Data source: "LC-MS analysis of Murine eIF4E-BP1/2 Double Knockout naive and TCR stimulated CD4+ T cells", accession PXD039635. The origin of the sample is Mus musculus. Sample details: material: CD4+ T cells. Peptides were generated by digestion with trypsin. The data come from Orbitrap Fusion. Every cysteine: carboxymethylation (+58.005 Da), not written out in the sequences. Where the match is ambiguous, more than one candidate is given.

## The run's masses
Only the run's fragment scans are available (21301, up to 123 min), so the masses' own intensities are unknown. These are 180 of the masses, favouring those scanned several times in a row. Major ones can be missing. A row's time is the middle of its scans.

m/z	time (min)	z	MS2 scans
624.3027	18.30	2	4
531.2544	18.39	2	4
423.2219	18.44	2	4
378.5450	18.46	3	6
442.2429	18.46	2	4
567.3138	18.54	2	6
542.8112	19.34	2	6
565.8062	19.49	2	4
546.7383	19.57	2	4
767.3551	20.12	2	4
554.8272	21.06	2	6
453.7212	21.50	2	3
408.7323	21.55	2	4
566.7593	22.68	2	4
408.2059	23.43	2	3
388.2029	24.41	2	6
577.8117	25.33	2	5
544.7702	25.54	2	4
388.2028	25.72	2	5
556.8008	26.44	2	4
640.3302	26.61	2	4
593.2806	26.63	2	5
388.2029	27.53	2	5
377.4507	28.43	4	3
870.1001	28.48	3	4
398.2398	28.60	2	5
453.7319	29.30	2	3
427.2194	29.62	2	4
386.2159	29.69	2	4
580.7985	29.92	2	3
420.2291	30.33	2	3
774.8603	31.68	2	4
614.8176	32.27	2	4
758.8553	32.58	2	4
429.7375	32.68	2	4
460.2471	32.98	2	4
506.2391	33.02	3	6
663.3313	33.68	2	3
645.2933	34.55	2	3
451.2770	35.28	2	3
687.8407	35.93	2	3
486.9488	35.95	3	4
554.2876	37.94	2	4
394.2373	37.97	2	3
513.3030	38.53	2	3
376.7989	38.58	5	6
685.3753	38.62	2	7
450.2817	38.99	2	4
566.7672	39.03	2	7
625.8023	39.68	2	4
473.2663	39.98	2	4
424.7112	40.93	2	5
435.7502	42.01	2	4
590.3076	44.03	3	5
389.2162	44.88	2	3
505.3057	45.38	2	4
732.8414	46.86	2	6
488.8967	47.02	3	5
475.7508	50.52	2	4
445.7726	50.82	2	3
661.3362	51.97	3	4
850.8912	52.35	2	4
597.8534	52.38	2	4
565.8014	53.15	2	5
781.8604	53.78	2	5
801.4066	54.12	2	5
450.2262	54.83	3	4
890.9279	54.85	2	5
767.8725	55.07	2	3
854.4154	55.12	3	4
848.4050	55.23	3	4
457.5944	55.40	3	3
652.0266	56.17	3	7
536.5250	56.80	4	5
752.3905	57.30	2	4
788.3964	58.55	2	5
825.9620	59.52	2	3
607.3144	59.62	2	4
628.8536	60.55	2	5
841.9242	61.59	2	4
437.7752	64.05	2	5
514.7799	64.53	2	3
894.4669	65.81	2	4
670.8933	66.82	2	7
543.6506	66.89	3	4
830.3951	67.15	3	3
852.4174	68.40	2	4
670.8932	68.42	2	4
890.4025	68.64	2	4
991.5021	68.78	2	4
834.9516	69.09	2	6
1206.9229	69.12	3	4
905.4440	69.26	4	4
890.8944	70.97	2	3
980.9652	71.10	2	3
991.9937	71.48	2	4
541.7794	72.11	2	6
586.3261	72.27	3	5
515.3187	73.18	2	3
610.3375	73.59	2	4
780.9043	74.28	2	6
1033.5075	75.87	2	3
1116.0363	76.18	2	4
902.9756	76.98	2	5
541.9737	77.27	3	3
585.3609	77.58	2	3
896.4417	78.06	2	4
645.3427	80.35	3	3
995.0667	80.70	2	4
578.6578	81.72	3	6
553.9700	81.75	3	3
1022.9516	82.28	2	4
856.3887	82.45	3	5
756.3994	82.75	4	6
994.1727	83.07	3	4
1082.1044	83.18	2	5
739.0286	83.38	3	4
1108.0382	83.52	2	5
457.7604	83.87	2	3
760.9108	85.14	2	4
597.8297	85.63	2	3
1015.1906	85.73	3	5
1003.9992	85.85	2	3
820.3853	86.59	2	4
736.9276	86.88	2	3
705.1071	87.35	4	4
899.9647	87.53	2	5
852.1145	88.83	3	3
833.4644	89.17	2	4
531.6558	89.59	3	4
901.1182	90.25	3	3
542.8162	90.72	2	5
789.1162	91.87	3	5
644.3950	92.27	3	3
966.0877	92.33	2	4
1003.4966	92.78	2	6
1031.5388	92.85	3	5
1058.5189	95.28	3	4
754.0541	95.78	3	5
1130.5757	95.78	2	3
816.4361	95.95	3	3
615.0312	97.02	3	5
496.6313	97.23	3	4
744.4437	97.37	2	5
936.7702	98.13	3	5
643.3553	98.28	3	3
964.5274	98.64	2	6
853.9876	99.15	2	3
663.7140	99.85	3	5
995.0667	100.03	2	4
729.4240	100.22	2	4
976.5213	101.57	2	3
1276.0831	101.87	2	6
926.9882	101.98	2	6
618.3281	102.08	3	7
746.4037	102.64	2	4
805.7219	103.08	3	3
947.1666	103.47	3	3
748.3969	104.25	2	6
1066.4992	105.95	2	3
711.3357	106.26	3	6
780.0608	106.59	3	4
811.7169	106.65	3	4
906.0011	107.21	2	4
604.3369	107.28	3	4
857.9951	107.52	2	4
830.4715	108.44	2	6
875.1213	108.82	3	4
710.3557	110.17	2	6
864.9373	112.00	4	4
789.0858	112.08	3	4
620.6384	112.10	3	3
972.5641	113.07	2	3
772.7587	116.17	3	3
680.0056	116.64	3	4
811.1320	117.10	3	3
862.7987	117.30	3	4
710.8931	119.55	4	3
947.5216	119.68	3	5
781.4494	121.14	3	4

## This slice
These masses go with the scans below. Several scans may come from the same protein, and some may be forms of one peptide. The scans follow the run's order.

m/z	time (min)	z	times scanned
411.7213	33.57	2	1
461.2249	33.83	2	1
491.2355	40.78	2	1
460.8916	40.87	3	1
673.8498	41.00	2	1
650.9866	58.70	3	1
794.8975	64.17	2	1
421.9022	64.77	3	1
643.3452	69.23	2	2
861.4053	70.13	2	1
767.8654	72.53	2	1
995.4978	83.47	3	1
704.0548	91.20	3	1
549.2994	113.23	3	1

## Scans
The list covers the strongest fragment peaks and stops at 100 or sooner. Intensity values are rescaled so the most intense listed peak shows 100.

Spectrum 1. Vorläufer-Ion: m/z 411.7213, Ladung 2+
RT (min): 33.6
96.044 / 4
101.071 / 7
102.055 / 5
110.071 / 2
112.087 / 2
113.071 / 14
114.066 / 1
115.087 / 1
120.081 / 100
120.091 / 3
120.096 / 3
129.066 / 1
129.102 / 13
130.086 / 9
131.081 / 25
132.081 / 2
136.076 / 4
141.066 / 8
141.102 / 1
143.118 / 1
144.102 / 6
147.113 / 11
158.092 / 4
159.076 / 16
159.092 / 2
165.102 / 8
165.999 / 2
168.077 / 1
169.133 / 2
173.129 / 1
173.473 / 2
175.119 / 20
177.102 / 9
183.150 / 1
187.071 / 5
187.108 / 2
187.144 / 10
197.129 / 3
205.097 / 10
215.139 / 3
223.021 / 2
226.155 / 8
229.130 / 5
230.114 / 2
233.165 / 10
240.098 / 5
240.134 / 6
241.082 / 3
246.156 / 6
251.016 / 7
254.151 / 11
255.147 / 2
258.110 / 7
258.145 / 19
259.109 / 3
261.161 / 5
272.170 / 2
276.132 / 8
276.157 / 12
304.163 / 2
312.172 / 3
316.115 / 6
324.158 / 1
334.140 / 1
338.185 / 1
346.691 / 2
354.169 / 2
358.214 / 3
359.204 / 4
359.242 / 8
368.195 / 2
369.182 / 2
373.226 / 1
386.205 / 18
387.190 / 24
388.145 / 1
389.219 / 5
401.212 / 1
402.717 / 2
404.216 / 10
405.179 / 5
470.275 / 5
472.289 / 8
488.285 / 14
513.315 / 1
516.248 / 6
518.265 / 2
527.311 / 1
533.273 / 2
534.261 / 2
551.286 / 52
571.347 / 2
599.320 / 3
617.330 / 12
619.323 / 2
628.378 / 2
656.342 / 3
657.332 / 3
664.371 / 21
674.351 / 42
Peak identities:
ion	m/z
imm(Q)	101.071
imm(E)	102.055
imm(F)	120.081
y1-H2O+	129.102
y1-NH3+	130.086
a2+	131.081
b2-H2O+	141.066
y1+	147.113
b2+	159.076
int. TL-CO	187.144
int. TL-H2O	197.129
int. TL	215.139
int. QE-CO	230.114
int. LF-CO	233.165
int. QE-H2O	240.098
b3-H2O+	254.151
int. QE	258.110
y2-H2O+	258.145
int. LF	261.161
y2+	276.157
y3-H2O+	386.205
y3-NH3+	387.190
int. LFQ	389.219
prec-H2O++	402.717
y3+	404.216
int. FQE	405.179
int. LFQE	518.265
y4-H2O+	533.273
y4-NH3+	534.261
y4+	551.286
y5+	664.371
Best match: GTLFQEK (0.99)
From: Sp110 nuclear body protein (Sp110, Q8BVK9)
Another precursor seems to contribute: FGEEIAR (2+), giving y1+ 175.119, b2+ 205.097, y2+ 246.156, b3+ 334.140, y3+ 359.242, y4+ 488.285, y5+ 617.330, y6+ 674.351

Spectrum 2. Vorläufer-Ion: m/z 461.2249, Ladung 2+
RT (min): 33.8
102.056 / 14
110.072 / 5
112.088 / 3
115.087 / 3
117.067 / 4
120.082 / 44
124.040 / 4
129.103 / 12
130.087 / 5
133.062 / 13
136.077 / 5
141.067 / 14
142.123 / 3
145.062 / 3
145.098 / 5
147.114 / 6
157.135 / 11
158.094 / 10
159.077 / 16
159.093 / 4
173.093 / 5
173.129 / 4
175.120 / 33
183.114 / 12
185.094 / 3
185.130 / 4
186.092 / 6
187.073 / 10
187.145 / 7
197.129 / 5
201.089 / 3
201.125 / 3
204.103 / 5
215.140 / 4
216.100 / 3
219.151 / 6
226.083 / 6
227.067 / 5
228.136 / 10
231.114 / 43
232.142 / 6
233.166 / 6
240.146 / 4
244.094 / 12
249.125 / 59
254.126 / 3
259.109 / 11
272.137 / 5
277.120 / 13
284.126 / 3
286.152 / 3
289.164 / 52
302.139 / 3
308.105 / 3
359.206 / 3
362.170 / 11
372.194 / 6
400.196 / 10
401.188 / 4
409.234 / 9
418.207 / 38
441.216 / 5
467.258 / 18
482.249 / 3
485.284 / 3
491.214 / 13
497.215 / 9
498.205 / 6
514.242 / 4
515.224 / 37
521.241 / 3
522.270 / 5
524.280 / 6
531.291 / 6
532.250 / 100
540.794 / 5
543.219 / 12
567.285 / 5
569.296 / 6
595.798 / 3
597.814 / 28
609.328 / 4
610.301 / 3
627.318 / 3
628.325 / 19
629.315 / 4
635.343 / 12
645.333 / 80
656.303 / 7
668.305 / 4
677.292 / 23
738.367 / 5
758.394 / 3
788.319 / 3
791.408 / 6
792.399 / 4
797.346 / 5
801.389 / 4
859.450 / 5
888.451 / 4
Peak identities:
ion	m/z
a1+	102.056
imm(R-NH3)	112.088
imm(F)	120.082
y1-NH3+	158.094
int. EG-CO	159.077
y1+	175.120
int. EG	187.073
int. NE-CO	216.100
int. NE-H2O	226.083
int. LN	228.136
y2+	232.142
int. NE	244.094
a2+	249.125
b2-H2O+	259.109
y3-NH3+	272.137
b2+	277.120
y3+	289.164
b3-H2O+	372.194
y4-H2O+	400.196
y4+	418.207
y5-H2O+	514.242
y5-NH3+	515.224
y5+	532.250
y6+	645.333
y7+	792.399
Best match: EFLNEGGR (0.99)
From: Sp110 nuclear body protein (Sp110, Q8BVK9)

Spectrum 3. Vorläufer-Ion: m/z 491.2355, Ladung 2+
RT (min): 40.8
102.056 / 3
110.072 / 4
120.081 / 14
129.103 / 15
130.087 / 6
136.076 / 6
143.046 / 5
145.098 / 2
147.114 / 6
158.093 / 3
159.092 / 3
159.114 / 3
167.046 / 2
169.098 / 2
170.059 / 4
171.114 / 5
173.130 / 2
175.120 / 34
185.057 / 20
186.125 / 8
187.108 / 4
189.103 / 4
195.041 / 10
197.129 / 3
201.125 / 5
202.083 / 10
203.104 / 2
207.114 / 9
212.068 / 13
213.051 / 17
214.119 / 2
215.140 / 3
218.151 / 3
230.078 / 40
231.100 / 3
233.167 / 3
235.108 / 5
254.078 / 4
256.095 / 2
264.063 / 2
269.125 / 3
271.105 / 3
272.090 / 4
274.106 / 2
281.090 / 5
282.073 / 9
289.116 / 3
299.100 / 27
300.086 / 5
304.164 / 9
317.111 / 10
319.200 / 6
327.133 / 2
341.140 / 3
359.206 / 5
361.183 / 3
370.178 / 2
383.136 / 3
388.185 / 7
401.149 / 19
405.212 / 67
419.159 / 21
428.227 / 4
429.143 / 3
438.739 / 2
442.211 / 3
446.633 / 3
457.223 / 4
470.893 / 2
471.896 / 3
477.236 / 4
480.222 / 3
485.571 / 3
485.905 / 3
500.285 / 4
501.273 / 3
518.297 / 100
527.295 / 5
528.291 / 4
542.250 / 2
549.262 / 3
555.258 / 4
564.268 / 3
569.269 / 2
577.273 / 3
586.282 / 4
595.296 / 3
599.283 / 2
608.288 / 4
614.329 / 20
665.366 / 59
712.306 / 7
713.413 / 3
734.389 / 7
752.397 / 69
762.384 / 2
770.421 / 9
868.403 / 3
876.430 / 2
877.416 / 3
Peak identities:
ion	m/z
imm(E)	102.056
imm(F)	120.081
y1-NH3+	158.093
y1+	175.120
int. IT-H2O	197.129
a2+	202.083
int. TE-CO	203.104
int. SF-CO	207.114
b2-H2O+	212.068
b2-NH3+	213.051
int. IT	215.140
b2+	230.078
int. TE	231.100
int. SF	235.108
a3+	289.116
b3-H2O+	299.100
b3-NH3+	300.086
y2+	304.164
b3+	317.111
y3-NH3+	388.185
y3+	405.212
y4-H2O+	500.285
y4-NH3+	501.273
y4+	518.297
y5+	665.366
y6-H2O+	734.389
y6+	752.397
Best match: DNSFITER (0.99)
From: Sp110 nuclear body protein (Sp110, Q8BVK9)

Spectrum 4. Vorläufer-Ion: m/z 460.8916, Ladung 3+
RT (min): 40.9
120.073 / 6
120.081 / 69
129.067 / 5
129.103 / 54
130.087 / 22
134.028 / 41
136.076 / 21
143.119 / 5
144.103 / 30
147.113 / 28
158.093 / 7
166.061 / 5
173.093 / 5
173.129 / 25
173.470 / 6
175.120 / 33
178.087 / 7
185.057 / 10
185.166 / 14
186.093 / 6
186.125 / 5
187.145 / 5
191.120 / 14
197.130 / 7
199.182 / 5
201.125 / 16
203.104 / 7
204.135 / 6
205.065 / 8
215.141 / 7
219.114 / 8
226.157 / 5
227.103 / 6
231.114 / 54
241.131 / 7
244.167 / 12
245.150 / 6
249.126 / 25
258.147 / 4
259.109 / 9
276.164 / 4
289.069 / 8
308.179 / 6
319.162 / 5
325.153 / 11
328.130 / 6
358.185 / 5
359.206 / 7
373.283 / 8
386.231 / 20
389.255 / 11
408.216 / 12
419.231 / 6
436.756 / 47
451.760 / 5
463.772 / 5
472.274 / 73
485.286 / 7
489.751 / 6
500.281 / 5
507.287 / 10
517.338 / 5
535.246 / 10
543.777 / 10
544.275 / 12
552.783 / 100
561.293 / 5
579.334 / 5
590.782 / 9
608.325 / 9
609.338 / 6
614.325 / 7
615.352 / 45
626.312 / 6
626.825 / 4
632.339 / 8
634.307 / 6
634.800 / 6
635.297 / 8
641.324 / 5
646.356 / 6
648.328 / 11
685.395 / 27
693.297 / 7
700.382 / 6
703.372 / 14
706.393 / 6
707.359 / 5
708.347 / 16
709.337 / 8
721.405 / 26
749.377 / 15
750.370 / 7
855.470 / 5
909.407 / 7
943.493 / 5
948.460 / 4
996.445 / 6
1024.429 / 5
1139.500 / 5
Peak identities:
ion	m/z
imm(F)	120.081
y1-NH3+	158.093
y1+	175.120
y3-H2O++	186.125
a2+	249.126
b2-H2O+	259.109
y5++	308.179
y6++	386.231
y3+	389.255
y7++	436.756
y8++	472.274
y9-H2O++	543.777
y9-NH3++	544.275
y9++	552.783
y5+	615.352
y10++	626.312
y7-NH3+	855.470
Best match: EFCATRPELTR (0.99)
From: G protein-coupled receptor kinase 6 (Grk6, O70293)

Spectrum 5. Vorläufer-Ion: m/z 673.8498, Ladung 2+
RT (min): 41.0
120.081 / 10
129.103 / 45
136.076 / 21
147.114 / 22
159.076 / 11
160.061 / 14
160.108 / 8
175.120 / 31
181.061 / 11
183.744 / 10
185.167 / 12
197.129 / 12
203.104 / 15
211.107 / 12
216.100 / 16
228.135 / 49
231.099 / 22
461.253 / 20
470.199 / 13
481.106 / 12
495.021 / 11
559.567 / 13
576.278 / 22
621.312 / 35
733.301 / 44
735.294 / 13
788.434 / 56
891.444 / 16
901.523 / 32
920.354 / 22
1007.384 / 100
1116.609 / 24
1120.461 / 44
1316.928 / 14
Peak identities:
ion	m/z
y1+	175.120
a2+	203.104
b2+	231.099
y4+	461.253
y5+	576.278
y7+	788.434
y8+	901.523
y10+	1116.609
Best match: TESQLIVDNATR (0.99)
From: DNA helicase B (Helb, Q6NVF4)

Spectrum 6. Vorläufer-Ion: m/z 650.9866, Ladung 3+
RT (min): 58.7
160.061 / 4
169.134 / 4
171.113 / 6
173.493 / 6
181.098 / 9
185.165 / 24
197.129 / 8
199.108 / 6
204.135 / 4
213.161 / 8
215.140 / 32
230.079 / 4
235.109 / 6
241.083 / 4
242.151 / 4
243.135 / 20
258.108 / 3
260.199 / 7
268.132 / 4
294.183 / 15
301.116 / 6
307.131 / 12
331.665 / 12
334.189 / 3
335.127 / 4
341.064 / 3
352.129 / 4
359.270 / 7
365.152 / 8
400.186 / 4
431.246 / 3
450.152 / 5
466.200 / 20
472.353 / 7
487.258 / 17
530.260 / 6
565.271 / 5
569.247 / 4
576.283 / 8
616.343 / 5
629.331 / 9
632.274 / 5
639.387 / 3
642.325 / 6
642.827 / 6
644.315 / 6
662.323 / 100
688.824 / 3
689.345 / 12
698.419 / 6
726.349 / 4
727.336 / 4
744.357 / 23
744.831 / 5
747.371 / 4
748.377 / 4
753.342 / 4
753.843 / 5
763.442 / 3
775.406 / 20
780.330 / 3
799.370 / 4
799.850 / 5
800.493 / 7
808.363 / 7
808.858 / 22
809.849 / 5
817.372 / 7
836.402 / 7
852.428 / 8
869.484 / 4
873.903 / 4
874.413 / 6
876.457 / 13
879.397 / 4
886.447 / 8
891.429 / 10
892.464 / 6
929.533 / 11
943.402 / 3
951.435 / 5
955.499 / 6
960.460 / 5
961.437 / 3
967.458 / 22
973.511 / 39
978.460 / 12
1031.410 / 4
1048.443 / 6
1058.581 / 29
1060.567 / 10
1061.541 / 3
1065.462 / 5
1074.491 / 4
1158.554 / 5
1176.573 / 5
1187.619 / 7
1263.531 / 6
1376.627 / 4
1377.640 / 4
Peak identities:
ion	m/z
y2+	204.135
int. NDA	301.116
y6++	331.665
y3+	365.152
int. NDAV	400.186
y4+	466.200
y9++	487.258
b5+	530.260
y5+	565.271
b6+	629.331
y6-H2O+	644.315
y6+	662.323
b7-H2O+	726.349
b7-NH3+	727.336
b7+	744.357
y7+	775.406
b16++	874.413
y8+	876.457
b8+	891.429
y9-H2O+	955.499
b9-NH3+	961.437
y9+	973.511
b9+	978.460
b11-H2O+	1158.554
b11+	1176.573
Best match: TKNDAVDFSPTLPVTCGK (0.99)
From: Sp110 nuclear body protein (Sp110, Q8BVK9)

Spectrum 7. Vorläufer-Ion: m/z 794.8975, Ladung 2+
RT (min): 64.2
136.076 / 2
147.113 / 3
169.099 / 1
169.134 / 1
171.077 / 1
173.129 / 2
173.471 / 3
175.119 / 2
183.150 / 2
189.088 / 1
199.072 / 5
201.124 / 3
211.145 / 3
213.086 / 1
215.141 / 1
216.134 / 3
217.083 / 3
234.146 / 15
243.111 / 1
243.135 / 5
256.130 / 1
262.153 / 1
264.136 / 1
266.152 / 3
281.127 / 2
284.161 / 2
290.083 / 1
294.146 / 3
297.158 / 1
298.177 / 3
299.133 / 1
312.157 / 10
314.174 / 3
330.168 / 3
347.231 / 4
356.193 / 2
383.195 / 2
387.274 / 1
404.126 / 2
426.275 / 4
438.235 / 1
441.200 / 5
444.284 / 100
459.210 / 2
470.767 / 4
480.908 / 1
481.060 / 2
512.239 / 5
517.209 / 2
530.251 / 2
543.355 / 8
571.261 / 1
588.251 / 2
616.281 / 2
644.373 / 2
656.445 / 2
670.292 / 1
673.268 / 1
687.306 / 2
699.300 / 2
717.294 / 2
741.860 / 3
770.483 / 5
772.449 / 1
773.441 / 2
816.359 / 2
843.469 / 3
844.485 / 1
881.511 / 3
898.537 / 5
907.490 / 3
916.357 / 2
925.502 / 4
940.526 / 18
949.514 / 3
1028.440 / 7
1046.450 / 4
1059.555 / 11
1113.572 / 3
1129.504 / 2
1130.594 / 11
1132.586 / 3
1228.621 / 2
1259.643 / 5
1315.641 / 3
Peak identities:
ion	m/z
y1+	147.113
int. SL-CO	173.129
int. PL-CO	183.150
a2+	189.088
b2-H2O+	199.072
int. SL	201.124
int. PL	211.145
int. LE-CO	215.141
y2-H2O+	216.134
b2+	217.083
y2+	234.146
int. QN	243.111
int. LE	243.135
int. CQ	290.083
int. PLS	298.177
b3-H2O+	312.157
int. LEA	314.174
b3+	330.168
y3+	347.231
int. QNL	356.193
int. CQN	404.126
y4-H2O+	426.275
b4-H2O+	441.200
y4+	444.284
b4+	459.210
b5-H2O+	512.239
int. CQNL	517.209
b5+	530.251
y5+	543.355
y6+	656.445
y7+	770.483
y8-NH3+	881.511
y8+	898.537
b9-H2O+	1028.440
b9+	1046.450
y9+	1059.555
y10-NH3+	1113.572
y10+	1130.594
y11+	1259.643
Best match: ESLEACQNLVPLSK (0.99)
From: Sp110 nuclear body protein (Sp110, Q8BVK9)

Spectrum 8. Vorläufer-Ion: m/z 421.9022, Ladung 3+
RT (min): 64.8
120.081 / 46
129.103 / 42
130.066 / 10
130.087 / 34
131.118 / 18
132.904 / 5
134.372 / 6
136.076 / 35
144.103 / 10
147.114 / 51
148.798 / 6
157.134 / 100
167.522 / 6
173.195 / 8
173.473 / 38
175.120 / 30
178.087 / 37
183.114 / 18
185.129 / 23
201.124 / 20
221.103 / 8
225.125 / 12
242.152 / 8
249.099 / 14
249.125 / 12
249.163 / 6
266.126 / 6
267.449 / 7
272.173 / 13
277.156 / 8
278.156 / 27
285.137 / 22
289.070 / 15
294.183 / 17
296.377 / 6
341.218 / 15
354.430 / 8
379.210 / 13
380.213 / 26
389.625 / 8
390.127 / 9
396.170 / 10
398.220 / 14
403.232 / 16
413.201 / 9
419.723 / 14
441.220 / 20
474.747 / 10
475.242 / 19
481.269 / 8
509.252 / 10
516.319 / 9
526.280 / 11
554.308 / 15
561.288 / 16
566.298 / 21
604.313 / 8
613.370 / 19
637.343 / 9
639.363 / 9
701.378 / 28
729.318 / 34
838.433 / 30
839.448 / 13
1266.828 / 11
Peak identities:
ion	m/z
imm(F)	120.081
y1-H2O+	129.103
y1-NH3+	130.087
imm(Y)	136.076
y1+	147.114
a2+	157.134
b2+	185.129
y2+	278.156
int. LQH	379.210
int. HFI	398.220
y6++	419.723
y3+	441.220
y7-NH3++	475.242
int. LQHF	526.280
y4+	554.308
int. HFIY	561.288
y5+	701.378
y6+	838.433
Best match: ALLQHFIYMK (0.99)
From: Sp110 nuclear body protein (Sp110, Q8BVK9)

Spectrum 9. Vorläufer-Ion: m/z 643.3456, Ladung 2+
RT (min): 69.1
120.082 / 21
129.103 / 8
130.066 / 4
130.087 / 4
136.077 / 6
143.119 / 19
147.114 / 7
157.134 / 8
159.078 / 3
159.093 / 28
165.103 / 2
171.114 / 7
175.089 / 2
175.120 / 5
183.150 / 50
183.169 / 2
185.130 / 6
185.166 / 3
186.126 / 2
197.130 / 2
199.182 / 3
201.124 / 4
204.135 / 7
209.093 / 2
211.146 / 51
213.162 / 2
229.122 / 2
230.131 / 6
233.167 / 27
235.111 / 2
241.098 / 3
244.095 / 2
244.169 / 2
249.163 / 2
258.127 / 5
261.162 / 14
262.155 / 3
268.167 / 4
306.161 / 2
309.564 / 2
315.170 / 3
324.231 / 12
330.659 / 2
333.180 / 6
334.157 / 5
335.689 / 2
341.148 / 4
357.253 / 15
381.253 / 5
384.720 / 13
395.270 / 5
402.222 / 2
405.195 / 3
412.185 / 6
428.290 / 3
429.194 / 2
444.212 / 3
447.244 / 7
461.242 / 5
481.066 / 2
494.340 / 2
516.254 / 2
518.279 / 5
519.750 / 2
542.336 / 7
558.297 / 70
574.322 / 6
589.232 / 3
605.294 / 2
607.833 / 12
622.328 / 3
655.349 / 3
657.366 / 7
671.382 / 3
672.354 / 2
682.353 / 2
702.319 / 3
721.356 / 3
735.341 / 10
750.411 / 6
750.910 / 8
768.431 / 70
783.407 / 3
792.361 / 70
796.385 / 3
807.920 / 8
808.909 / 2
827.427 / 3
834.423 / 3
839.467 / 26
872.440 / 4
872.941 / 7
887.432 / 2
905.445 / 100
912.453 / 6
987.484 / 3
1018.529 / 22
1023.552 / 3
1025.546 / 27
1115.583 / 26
Peak identities:
ion	m/z
y1-H2O+	129.103
y1-NH3+	130.087
a2+	143.119
y1+	147.114
b2+	171.114
y2-H2O+	186.126
y2+	204.135
b3+	268.167
y3-H2O+	315.170
int. PLL	324.231
y3+	333.180
b4+	381.253
y4-NH3+	444.212
y4+	461.242
b5+	494.340
y10++	558.297
y5+	574.322
y11++	607.833
int. PLLGCI	655.349
y6+	735.341
y7+	792.361
y8-H2O+	887.432
y8+	905.445
y9+	1018.529
y10+	1115.583
Best match: AVPLLGCIQEGK (0.99)
From: Sp110 nuclear body protein (Sp110, Q8BVK9)

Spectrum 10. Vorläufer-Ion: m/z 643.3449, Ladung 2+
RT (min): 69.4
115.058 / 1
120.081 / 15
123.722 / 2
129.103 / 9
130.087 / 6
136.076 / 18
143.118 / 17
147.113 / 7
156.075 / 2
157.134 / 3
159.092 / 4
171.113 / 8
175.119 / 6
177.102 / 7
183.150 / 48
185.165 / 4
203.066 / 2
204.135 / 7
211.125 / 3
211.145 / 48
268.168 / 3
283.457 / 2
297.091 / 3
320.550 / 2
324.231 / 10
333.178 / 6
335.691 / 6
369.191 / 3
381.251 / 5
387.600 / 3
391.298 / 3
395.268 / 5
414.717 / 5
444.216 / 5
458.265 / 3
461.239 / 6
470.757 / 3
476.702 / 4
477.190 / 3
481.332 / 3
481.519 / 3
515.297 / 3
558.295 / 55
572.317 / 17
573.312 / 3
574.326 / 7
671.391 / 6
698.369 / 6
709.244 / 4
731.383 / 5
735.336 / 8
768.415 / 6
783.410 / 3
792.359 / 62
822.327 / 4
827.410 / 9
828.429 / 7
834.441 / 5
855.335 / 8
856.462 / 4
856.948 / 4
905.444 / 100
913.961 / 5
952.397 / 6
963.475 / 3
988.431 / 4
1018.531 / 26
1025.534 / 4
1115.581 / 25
The same precursor as scan 9 and at about the same time. The peaks in common include scan 9's y4+, y5+, y6+, y7+, y8+, y9+, y10+ and y10++.
Peak identities:
ion	m/z
y1-H2O+	129.103
y1-NH3+	130.087
a2+	143.118
y1+	147.113
b2+	171.113
int. PL-CO	183.150
y2+	204.135
int. PL	211.145
b3+	268.168
int. PLL	324.231
y3+	333.178
b4+	381.251
y4-NH3+	444.216
y4+	461.239
y10++	558.295
y5+	574.326
y6+	735.336
y7+	792.359
y8+	905.444
y9+	1018.531
y10+	1115.581
Best match: AVPLLGCIQEGK (0.99)
From: Sp110 nuclear body protein (Sp110, Q8BVK9)

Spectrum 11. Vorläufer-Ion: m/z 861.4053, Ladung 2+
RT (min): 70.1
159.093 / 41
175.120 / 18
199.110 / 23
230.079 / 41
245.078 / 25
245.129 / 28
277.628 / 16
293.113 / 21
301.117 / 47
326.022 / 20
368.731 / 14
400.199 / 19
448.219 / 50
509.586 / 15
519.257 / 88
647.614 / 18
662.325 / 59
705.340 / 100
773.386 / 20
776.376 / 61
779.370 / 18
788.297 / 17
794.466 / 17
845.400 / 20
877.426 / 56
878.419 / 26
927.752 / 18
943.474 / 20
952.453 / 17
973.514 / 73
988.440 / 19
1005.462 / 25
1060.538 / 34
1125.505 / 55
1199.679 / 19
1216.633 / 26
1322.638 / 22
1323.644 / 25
Against scan 6, the neutral mass is about 229.14 Da lighter. Shared peaks include scan 6's y6+ and y9+. Shifted by that mass: scan 6's b5+ to 301.117 (b3+ here).
Peak identities:
ion	m/z
b2+	230.079
b3+	301.117
y6+	662.325
y9+	973.514
y10+	1060.538
y12+	1322.638
y12+ iso1	1323.644
Best match: NDAVDFSPTLPVTCGK (0.90)
From: Sp110 nuclear body protein (Sp110, Q8BVK9)

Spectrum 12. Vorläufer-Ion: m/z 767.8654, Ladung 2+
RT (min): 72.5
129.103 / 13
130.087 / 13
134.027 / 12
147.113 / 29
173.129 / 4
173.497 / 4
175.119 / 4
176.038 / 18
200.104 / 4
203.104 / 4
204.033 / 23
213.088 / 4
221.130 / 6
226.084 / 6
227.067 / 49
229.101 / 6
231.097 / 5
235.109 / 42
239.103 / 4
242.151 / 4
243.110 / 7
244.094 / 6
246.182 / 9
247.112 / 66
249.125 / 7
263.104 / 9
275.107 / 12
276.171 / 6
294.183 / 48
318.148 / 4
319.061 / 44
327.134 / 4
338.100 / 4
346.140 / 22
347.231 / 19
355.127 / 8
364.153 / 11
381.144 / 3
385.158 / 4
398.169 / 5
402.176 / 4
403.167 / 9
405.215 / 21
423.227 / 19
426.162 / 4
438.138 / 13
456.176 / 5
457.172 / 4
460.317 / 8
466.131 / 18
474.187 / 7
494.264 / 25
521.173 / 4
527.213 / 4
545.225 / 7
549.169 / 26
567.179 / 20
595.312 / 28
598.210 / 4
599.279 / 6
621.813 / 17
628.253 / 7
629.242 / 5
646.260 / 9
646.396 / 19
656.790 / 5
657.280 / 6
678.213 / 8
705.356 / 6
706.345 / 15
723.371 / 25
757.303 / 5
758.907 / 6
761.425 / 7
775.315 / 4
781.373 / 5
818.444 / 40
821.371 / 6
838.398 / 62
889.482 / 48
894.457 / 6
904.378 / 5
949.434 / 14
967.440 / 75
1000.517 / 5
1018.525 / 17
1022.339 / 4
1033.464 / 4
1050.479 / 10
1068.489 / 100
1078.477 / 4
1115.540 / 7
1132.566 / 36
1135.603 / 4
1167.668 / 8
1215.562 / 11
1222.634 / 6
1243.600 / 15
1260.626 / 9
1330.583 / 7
Peak identities:
ion	m/z
y1-H2O+	129.103
y1-NH3+	130.087
a1+	134.027
y1+	147.113
int. AGD	244.094
y2+	246.182
a2+	247.112
b2+	275.107
y3+	347.231
b3-H2O+	385.158
b3+	403.167
y4+	460.317
y11-H2O++	621.813
b5+	646.260
y5+	646.396
y6+	761.425
y7+	818.444
y8+	889.482
y9-H2O+	1000.517
y9+	1018.525
y10-NH3+	1115.540
y10+	1132.566
y11-NH3+	1243.600
y11+	1260.626
Best match: CIQNEAGDWLTVK (0.99)
From: Sp110 nuclear body protein (Sp110, Q8BVK9)

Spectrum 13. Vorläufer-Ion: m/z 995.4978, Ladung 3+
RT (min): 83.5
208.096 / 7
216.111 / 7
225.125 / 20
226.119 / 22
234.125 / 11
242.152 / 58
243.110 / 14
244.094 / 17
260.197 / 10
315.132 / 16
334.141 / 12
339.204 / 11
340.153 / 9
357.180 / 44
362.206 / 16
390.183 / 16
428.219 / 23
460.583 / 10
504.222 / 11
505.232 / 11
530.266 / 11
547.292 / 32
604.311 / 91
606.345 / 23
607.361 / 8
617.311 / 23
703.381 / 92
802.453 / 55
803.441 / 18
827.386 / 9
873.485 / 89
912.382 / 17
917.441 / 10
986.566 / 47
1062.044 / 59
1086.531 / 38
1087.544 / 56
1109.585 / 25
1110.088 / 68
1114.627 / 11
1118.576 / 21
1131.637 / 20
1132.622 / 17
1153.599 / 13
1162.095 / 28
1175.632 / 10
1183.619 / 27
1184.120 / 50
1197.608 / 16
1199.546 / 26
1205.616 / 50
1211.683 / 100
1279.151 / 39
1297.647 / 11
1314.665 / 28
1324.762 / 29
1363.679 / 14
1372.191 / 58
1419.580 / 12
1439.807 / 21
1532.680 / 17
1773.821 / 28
Peak identities:
ion	m/z
b2-NH3+	225.125
int. PQ	226.119
b2+	242.152
int. GGQ	243.110
int. QD	244.094
int. QDA	315.132
int. DAF	334.141
int. LPQ	339.204
b3-NH3+	340.153
b3+	357.180
y4+	362.206
b4+	428.219
y6-NH3+	530.266
y6+	547.292
y7+	604.311
y13++	606.345
y8+	703.381
y9+	802.453
y10+	873.485
y11+	986.566
y21++	1062.044
y22-H2O++	1109.585
y12+	1114.627
y22++	1118.576
y23-NH3++	1153.599
y23++	1162.095
y24++	1205.616
y13+	1211.683
y25++	1279.151
y26++	1314.665
y14+	1324.762
y27-NH3++	1363.679
y27++	1372.191
y15+	1439.807
b16+	1773.821
Best match: LQDAFSSIGQSCHLDLPQIAVVGGQSAGK (0.99)
From: Dynamin-2 (Dnm2, P39054)

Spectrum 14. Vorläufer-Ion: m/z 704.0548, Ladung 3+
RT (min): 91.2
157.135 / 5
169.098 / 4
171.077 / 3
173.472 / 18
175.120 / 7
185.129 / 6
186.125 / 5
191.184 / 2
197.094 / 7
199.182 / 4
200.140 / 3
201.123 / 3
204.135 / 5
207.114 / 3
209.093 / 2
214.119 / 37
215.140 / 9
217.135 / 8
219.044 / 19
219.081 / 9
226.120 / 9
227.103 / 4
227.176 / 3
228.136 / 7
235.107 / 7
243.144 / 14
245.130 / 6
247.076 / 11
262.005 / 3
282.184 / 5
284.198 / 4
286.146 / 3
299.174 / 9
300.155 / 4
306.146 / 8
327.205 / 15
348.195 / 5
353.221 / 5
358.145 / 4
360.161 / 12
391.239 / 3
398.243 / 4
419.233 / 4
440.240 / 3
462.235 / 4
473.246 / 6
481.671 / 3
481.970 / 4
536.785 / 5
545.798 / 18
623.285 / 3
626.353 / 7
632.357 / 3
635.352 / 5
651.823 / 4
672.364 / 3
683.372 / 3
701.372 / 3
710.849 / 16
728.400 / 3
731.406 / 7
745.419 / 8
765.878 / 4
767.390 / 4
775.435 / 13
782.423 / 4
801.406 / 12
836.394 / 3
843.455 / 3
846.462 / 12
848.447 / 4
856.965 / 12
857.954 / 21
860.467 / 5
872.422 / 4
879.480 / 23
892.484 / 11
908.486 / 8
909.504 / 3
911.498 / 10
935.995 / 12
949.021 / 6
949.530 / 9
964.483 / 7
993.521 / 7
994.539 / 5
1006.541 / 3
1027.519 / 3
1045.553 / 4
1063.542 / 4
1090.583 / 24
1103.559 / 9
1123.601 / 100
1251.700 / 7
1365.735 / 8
Peak identities:
ion	m/z
y1+	175.120
a2+	186.125
b2-NH3+	197.094
b2+	214.119
int. NIA	299.174
int. AYA	306.146
b3+	327.205
int. IAY	348.195
b4+	398.243
int. IAYA	419.233
y7++	440.240
int. NIAY	462.235
y10++	626.353
y5+	635.352
y11++	683.372
b7-NH3+	728.400
y12-NH3++	731.406
b7+	745.419
y13++	775.435
y6+	782.423
y14-NH3++	848.447
y14++	856.965
y7+	879.480
y15++	892.484
y16++	949.021
y16++ iso1	949.530
y9+	1123.601
y10+	1251.700
y11+	1365.735
Best match: VNIAYAINKPFPFFEALR (0.99)
From: Sp110 nuclear body protein (Sp110, Q8BVK9)

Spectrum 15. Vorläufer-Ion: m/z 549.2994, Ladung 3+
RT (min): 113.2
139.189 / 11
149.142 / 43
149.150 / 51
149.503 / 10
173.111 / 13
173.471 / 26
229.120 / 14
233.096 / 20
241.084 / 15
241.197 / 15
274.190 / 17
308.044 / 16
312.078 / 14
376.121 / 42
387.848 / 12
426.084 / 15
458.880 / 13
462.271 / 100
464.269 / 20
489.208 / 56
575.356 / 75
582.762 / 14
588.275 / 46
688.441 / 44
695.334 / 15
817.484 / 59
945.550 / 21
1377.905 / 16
Peak identities:
ion	m/z
int. DL	229.120
a2+	233.096
y2+	274.190
b3+	376.121
y4+	462.271
y8-H2O++	464.269
b4+	489.208
y5+	575.356
b5+	588.275
y6+	688.441
y7+	817.484
y8+	945.550
Best match: CVDLVIQELISTVR (0.99)
From: Dynamin-2 (Dnm2, P39054)

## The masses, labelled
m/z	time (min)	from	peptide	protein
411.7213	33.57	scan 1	GTLFQEK	Sp110
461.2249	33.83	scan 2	EFLNEGGR	Sp110
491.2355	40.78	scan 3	DNSFITER	Sp110
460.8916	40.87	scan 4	EFCATRPELTR	Grk6
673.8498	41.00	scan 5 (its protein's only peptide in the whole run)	TESQLIVDNATR	Helb (rests on one peptide)
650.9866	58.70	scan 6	TKNDAVDFSPTLPVTCGK	Sp110
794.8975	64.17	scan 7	ESLEACQNLVPLSK	Sp110
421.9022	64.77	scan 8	ALLQHFIYMK	Sp110
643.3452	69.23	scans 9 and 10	AVPLLGCIQEGK	Sp110
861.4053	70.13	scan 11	NDAVDFSPTLPVTCGK	Sp110
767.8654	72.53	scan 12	CIQNEAGDWLTVK	Sp110
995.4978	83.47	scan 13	LQDAFSSIGQSCHLDLPQIAVVGGQSAGK	Dnm2
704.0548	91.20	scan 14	VNIAYAINKPFPFFEALR	Sp110
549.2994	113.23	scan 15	CVDLVIQELISTVR	Dnm2

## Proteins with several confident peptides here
- Scans 1, 2, 3, 6, 7, 8, 9, 10, 11, 12 and 14: 10 peptides of Sp110 nuclear body protein (Sp110, Q8BVK9). These scans cover residues 11-46, 50-63, 180-191, 351-368, 371-377 and 386-406 of its 445 residues.
- Scans 13 and 15: 2 peptides of Dynamin-2 (Dnm2, P39054). These scans cover residues 16-44 and 427-440 of its 870 residues.